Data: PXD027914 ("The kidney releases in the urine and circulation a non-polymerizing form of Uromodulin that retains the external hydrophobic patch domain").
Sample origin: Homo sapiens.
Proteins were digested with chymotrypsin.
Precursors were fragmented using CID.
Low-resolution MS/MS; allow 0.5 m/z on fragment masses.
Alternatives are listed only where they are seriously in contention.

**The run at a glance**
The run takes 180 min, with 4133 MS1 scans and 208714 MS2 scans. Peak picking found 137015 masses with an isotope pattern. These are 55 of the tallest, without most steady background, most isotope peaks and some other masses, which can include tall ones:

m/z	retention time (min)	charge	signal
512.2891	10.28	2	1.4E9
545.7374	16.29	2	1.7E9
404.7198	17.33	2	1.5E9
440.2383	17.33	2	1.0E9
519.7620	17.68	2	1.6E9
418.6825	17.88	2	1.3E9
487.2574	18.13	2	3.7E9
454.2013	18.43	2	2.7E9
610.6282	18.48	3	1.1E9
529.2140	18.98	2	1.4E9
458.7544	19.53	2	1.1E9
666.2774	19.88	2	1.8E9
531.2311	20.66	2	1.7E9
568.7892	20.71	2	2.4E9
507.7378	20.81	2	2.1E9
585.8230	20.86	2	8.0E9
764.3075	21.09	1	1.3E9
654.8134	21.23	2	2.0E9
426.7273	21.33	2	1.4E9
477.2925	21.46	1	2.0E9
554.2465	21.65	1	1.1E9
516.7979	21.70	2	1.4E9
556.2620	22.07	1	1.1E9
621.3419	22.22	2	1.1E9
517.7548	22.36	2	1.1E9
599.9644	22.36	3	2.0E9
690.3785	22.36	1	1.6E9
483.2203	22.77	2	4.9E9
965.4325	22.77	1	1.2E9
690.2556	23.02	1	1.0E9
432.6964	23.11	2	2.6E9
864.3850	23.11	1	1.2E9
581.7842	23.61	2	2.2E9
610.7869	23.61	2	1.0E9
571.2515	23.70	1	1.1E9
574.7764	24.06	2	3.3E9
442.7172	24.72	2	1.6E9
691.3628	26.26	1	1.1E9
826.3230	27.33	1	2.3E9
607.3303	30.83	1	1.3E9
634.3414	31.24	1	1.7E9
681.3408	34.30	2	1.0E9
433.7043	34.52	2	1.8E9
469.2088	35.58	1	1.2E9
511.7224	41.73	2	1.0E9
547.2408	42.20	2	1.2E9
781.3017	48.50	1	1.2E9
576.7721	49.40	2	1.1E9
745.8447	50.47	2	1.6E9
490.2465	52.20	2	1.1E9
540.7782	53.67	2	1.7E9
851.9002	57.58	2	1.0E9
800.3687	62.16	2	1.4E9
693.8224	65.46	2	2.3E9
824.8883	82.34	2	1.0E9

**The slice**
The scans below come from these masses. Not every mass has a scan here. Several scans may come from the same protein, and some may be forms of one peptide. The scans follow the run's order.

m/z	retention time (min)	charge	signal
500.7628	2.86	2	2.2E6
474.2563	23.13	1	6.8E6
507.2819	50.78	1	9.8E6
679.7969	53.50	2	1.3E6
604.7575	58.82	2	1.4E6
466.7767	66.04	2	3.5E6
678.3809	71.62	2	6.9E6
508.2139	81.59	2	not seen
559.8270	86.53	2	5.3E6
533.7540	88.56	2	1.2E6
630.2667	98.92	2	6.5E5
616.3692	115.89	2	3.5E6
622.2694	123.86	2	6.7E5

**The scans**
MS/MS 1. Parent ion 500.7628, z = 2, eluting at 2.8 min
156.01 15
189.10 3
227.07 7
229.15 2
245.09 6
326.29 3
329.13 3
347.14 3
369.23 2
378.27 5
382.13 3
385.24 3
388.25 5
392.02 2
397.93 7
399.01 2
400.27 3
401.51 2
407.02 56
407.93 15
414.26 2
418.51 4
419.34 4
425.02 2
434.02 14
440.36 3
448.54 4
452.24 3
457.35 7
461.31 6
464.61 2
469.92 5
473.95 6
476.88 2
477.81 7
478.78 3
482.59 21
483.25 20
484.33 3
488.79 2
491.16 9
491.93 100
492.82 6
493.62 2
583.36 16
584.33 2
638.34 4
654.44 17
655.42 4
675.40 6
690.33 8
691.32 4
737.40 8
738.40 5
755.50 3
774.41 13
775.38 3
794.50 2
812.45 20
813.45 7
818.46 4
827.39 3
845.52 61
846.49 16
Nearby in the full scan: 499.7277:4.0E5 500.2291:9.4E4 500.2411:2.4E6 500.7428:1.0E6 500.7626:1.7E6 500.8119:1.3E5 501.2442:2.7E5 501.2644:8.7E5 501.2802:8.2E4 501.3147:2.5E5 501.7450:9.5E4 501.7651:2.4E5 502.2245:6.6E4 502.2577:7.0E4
Matched peaks: y1 (156.01), b2 (189.10), y2 (227.07), y3 (326.29), b4-H2O (329.13), b4 (347.14), b5-H2O (400.27), y8++ (407.02), precursor-H2O++ (491.93), y5 (583.36), y5 isotope (584.33), y6 (654.44), y6 isotope (655.42), b7 (675.40), y7-H2O (737.40), y7 (755.50), b8 (774.41), b8 isotope (775.38), y8-H2O (794.50), y8 (812.45), y8 isotope (813.45), b9-H2O (827.39), b9 (845.52), b9 isotope (846.49)
First choice: STGTATRVAH, probability 0.99
Source protein: Sushi domain-containing protein 2 (SUSD2, Q9UGT4)

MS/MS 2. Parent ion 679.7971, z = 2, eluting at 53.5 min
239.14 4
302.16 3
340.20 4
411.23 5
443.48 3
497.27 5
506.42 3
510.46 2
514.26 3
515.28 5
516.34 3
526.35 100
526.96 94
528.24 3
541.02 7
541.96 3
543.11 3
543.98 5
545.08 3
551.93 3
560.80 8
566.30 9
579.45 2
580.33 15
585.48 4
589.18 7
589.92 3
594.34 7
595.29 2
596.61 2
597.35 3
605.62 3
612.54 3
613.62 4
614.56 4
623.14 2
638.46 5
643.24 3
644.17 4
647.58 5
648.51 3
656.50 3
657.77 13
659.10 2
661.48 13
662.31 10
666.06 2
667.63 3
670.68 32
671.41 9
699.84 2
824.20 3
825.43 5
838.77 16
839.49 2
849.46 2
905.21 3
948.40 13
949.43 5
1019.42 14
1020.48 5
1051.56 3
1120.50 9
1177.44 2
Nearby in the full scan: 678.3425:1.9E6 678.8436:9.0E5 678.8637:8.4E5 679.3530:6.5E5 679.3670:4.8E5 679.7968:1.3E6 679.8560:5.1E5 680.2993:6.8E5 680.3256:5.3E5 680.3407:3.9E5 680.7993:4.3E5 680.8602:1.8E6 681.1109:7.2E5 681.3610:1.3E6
Matched peaks: y2 (239.14), y3 (340.20), y4 (411.23), b11-H2O++ (580.33), precursor-H2O++ (670.68), y8 (825.43), b7 (849.46), b8 (948.40), b8 isotope (949.43), b9 (1019.42), b9 isotope (1020.48), b10 (1120.50), b11 (1177.44)
First choice: DFRDGEEVATGY, probability 0.99
Source protein: Arylsulfatase B (ARSB, P15848)

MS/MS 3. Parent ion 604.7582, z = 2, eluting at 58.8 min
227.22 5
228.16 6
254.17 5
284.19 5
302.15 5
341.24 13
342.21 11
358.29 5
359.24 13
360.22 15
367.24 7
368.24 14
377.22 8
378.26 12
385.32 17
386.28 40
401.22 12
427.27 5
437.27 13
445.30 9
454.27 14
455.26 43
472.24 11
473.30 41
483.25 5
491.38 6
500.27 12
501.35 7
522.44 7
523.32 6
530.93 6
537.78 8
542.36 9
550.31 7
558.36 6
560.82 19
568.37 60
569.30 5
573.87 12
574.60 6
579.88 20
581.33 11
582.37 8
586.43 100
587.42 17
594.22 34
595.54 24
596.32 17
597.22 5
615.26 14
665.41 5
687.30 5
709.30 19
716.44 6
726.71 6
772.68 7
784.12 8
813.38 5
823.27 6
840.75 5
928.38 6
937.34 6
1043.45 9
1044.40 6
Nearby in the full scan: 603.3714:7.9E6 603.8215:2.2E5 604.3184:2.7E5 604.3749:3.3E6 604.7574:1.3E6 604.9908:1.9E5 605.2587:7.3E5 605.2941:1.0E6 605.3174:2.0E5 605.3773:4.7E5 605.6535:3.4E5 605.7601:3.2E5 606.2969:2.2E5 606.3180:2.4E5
Matched peaks: b3-H2O (254.17), a4 (358.29), b4-H2O (368.24), b4 (386.28), a5 (472.24), b5-NH3 (483.25), b5 (500.27), y5 (594.22), b6 (615.26), y6 (709.30), b8 (813.38), y7 (823.27), b9 (928.38), y8 (937.34), b10 (1043.45), b10 isotope (1044.40)
First choice: GTLNNDPTDDF, probability 0.99
Source protein: Sushi domain-containing protein 2 (SUSD2, Q9UGT4)

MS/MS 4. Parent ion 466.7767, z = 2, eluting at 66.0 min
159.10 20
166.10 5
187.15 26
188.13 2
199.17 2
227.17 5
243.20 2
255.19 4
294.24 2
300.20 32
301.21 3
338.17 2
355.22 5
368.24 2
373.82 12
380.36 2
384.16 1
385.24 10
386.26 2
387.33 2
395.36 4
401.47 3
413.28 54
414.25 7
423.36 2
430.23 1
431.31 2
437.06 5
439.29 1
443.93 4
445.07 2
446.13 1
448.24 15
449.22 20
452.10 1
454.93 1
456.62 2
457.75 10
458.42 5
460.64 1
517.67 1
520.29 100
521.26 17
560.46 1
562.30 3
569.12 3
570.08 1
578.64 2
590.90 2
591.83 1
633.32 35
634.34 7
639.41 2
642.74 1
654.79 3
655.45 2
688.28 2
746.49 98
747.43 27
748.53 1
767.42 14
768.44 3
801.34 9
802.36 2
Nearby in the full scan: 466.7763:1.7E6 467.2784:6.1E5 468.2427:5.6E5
Matched peaks: a2 (159.10), y1 (166.10), b2 (187.15), y2 (294.24), b3 (300.20), y6++ (373.82), a4 (385.24), b4-H2O (395.36), b4 (413.28), b4 isotope (414.25), precursor-H2O++ (457.75), y4 (520.29), y4 isotope (521.26), y5 (633.32), y5 isotope (634.34), b6 (639.41), y6 (746.49), y6 isotope (747.43), b7 (767.42), b7 isotope (768.44)
First choice: SVLLPEKF, probability 0.99
Source protein: Sushi domain-containing protein 2 (SUSD2, Q9UGT4)

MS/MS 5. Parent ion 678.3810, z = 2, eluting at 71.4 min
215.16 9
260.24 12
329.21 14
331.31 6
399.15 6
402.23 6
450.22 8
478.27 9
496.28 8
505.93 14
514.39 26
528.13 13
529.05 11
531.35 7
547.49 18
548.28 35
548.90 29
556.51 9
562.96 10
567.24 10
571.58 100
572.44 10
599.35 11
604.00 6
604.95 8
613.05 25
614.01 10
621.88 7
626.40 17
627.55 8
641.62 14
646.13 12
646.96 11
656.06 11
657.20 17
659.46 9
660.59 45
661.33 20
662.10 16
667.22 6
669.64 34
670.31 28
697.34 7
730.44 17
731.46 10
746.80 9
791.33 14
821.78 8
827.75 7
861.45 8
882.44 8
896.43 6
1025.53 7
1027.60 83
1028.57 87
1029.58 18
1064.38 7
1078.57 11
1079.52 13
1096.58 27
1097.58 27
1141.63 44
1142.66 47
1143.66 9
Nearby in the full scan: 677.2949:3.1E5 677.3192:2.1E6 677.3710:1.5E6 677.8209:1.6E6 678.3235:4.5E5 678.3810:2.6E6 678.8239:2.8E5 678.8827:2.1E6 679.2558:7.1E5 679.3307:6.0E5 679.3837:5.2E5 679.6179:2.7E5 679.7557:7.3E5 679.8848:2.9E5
Matched peaks: b2 (215.16), y2 (260.24), b3 (329.21), y3 (331.31), y4 (402.23), b5-NH3 (496.28), y10++ or y5-NH3 (514.39), y5 (531.35), y11++ (571.58), b6 (626.40), b6 isotope (627.55), y6 (659.46), precursor-H2O++ (669.64), b7 (697.34), y7 (730.44), y7 isotope (731.46), b10 (1025.53), y10 (1027.60), b11-H2O (1078.57), b11-NH3 (1079.52), b11 (1096.58), y11 (1141.63)
First choice: TLNPSLAQEAAKL, probability 0.99
Source protein: Sushi domain-containing protein 2 (SUSD2, Q9UGT4)

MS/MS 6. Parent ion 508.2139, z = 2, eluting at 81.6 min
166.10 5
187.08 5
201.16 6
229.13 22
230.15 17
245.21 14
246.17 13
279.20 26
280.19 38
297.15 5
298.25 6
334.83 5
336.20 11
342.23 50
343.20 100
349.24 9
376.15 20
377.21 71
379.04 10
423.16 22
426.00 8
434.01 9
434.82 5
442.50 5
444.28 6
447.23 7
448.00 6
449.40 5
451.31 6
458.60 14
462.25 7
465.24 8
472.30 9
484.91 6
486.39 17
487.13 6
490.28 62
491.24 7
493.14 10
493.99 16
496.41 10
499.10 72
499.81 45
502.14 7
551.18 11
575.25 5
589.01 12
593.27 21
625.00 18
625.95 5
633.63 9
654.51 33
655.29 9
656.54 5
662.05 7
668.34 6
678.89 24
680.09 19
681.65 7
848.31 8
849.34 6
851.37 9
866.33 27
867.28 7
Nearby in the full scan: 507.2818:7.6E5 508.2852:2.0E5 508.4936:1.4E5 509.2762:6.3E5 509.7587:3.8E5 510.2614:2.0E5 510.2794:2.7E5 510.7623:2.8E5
Matched peaks: y2 or b3 (336.20), y3 (423.16), b4-H2O (447.23), b4 (465.24), precursor-H2O++ (499.10), y4 (551.18), b5-H2O (575.25), b5 (593.27), b7-H2O (848.31), b7 (866.33), b7 isotope (867.28)
First choice: SFTEQSWM, probability 0.99
Source protein: Sushi domain-containing protein 2 (SUSD2, Q9UGT4)

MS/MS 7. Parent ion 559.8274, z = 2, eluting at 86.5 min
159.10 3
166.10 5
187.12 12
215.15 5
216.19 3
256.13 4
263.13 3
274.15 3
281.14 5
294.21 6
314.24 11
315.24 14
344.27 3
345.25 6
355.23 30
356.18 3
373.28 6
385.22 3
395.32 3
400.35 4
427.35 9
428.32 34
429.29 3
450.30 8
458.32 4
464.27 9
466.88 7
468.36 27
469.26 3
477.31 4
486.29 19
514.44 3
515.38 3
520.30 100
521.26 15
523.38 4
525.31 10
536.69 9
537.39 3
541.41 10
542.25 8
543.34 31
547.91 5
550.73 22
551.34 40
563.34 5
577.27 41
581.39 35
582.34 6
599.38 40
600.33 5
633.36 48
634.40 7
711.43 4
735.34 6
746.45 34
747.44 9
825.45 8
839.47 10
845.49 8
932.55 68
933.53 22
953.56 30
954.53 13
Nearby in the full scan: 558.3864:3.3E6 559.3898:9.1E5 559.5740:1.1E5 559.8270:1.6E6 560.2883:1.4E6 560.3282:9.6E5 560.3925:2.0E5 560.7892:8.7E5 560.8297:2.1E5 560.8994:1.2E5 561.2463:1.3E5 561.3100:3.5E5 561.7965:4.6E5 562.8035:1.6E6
Compared with scan 4, this peptide measures about 186.10 Da heavier. The peaks in common include scan 4's b2, y1, y2, y4, y5 and y6. Moved by the same mass, divided by the ion's charge: scan 4's b3 to 486.29 (b5 here), b4 to 599.38 (b6 here), b6 to 825.45 (b8 here), b7 to 953.56 (b9 here), y6++ to 466.88 (y8++ here).
Matched peaks: a2 (159.10), y1 (166.10), b2 (187.12), b3-H2O (256.13), b3 (274.15), y2 (294.21), a4 (345.25), b4-H2O (355.23), b4 (373.28), y8++ (466.88), b5-H2O or b9-H2O++ (468.36), b5 (486.29), y4 (520.30), y4 isotope (521.26), precursor-H2O++ (550.73), b6-H2O (581.39), b6-H2O isotope (582.34), b6 (599.38), b6 isotope (600.33), y5 (633.36), y5 isotope (634.40), y6 (746.45), y6 isotope (747.44), b8 (825.45), y7 (845.49), y8 (932.55), y8 isotope (933.53), b9 (953.56), b9 isotope (954.53)
First choice: SVSVLLPEKF, probability 0.99
Source protein: Sushi domain-containing protein 2 (SUSD2, Q9UGT4)

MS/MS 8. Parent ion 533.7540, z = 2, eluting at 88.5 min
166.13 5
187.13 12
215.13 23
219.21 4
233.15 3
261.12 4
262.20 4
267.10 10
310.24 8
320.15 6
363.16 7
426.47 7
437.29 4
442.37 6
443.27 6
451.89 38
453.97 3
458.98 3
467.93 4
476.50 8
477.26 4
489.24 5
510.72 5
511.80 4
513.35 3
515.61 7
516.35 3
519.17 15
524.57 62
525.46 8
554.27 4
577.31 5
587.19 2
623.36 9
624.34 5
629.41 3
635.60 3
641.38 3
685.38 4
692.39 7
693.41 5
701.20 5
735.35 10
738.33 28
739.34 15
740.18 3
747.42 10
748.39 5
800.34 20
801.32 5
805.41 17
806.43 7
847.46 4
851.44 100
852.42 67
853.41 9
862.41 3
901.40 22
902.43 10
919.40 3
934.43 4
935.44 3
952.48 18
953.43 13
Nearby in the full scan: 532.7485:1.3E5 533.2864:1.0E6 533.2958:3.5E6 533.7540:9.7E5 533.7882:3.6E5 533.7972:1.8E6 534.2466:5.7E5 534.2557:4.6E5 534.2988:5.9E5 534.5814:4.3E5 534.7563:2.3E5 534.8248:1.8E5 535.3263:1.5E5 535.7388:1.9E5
Matched peaks: y1 (166.13), b2-H2O (187.13), y2 (267.10), b3 (320.15), y4 (513.35), precursor-H2O++ (524.57), b5 (554.27), b6 (701.20), y6 (747.42), y6 isotope (748.39), b7 (800.34), b7 isotope (801.32), y7 (862.41), b8 (901.40), b8 isotope (902.43), y8 (919.40)
First choice: FGDPHFVTF, probability 0.99
Source protein: Sushi domain-containing protein 2 (SUSD2, Q9UGT4)

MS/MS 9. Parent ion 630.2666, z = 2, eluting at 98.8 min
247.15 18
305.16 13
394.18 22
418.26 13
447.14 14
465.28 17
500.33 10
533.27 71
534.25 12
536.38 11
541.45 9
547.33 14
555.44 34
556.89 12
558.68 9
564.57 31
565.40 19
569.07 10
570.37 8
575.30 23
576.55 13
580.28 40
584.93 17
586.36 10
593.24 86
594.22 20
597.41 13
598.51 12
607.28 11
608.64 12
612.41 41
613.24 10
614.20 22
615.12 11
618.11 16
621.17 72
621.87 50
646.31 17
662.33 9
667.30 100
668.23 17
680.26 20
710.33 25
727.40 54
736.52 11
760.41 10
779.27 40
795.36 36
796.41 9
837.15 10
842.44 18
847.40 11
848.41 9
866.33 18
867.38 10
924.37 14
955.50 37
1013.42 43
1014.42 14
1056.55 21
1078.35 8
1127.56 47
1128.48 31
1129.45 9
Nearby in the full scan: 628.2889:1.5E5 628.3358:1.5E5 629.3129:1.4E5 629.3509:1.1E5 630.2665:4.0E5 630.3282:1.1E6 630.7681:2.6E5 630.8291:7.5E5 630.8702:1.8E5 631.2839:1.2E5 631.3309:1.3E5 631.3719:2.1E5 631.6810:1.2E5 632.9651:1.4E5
Relative to scan 6, this peptide measures about 244.11 Da heavier. The peaks in common include that scan's b4, b5 and b7. Shifted by that mass: scan 6's y3 to 667.30 (y5 here), y4 to 795.36 (y6 here).
Matched peaks: y2 (247.15), y3 (394.18), b4-H2O (447.14), b4 (465.28), b5-H2O (575.30), y4 (580.28), b5 (593.24), b5 isotope (594.22), precursor-H2O++ (621.17), b6-H2O (662.33), y5 (667.30), y5 isotope (668.23), b6 (680.26), y6 (795.36), y6 isotope (796.41), b7 (866.33), b7 isotope (867.38), y7 (924.37), b8 (1013.42), b8 isotope (1014.42)
First choice: SFTEQSWM[+15.9949]DL, probability 0.99
Source protein: Sushi domain-containing protein 2 (SUSD2, Q9UGT4)

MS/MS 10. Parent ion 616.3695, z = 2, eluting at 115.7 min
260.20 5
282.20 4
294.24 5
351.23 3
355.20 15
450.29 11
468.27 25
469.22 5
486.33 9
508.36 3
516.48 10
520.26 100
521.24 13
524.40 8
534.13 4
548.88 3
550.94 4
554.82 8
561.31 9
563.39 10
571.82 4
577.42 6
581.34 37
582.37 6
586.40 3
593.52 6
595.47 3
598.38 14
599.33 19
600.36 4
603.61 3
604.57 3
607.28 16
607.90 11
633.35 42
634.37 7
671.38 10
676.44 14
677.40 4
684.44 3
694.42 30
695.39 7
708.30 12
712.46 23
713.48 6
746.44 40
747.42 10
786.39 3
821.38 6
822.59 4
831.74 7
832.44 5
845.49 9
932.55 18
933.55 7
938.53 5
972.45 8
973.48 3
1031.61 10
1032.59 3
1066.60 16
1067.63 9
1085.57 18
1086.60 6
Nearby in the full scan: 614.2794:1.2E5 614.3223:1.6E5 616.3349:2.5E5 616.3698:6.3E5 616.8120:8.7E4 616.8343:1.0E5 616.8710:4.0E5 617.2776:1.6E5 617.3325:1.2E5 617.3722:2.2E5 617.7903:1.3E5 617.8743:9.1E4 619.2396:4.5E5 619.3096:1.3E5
Compared with scan 7, the neutral mass is about 113.08 Da heavier. The peaks in common include scan 7's y2, y4, y5, y6, y7 and y8. Shifted by that mass: that scan's b4 to 486.33 (b5 here), b5 to 599.33 (b6 here), b6 to 712.46 (b7 here), b8 to 938.53 (b9 here), b9 to 1066.60 (b10 here).
Matched peaks: b3-H2O (282.20), y2 (294.24), b5-H2O (468.27), b5-H2O isotope (469.22), b5 (486.33), y9++ (516.48), y4 (520.26), y4 isotope (521.24), b6-H2O (581.34), b6-H2O isotope (582.37), b6 (599.33), b6 isotope (600.36), precursor-H2O++ (607.28), y5 (633.35), y5 isotope (634.37), a7 (684.44), b7-H2O (694.42), b7-H2O isotope (695.39), b7 (712.46), b7 isotope (713.48), y6 (746.44), y6 isotope (747.42), y7 (845.49), y8 (932.55), y8 isotope (933.55), b9 (938.53), y9 (1031.61), y9 isotope (1032.59), b10 (1066.60), b10 isotope (1067.63)
First choice: LSVSVLLPEKF, probability 0.99
Source protein: Sushi domain-containing protein 2 (SUSD2, Q9UGT4)

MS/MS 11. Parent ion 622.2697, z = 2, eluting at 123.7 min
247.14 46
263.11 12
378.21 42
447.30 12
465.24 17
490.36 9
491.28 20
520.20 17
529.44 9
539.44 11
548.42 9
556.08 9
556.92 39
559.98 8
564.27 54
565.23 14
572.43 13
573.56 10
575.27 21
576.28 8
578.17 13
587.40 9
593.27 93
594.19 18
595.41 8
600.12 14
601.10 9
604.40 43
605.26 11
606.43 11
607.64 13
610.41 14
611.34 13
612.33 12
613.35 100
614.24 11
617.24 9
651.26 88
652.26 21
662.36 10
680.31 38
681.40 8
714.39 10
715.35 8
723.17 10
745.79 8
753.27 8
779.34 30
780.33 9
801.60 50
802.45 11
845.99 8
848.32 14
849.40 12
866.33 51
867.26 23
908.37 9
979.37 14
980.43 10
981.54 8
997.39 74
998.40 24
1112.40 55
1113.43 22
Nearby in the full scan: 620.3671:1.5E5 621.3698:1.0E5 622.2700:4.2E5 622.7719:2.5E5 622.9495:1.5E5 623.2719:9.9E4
Relative to scan 9, the neutral mass is about 15.99 Da lighter. Recurring here: scan 9's b4, b5, b6, b7 and y2. Shifted by that mass: scan 9's b8 to 997.39, y3 to 378.21, y4 to 564.27, y5 to 651.26, y6 to 779.34.
Matched peaks: y2 (247.14), y3 (378.21), b4-H2O (447.30), b4 (465.24), y4 (564.27), y4 isotope (565.23), b5-H2O (575.27), b5 (593.27), b5 isotope (594.19), precursor-H2O++ (613.35), y5 (651.26), y5 isotope (652.26), b6-H2O (662.36), b6 (680.31), b6 isotope (681.40), y6 (779.34), y6 isotope (780.33), b7-H2O (848.32), b7 (866.33), b7 isotope (867.26), y7 (908.37), b8-H2O (979.37), b8 (997.39), b8 isotope (998.40), b9 (1112.40), b9 isotope (1113.43)
First choice: SFTEQSWMDL, probability 0.99
Source protein: Sushi domain-containing protein 2 (SUSD2, Q9UGT4)

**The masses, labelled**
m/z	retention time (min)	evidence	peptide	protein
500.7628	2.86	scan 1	STGTATRVAH	SUSD2
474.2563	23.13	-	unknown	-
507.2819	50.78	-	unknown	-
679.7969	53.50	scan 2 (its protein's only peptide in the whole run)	DFRDGEEVATGY	ARSB (rests on one peptide)
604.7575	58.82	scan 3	GTLNNDPTDDF	SUSD2
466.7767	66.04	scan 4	SVLLPEKF	SUSD2
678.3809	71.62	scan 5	TLNPSLAQEAAKL	SUSD2
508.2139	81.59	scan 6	SFTEQSWM	SUSD2
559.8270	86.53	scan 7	SVSVLLPEKF	SUSD2
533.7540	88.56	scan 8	FGDPHFVTF	SUSD2
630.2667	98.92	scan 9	SFTEQSWM[+15.9949]DL	SUSD2
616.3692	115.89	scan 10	LSVSVLLPEKF	SUSD2
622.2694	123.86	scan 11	SFTEQSWMDL	SUSD2

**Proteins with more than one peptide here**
- Scans 1, 3, 4, 5, 6, 7, 8, 9, 10 and 11: 9 peptides of Sushi domain-containing protein 2 (SUSD2, Q9UGT4). These scans cover residues 450-458, 537-546, 578-588, 597-607, 670-682 and 700-709 of its 822 residues.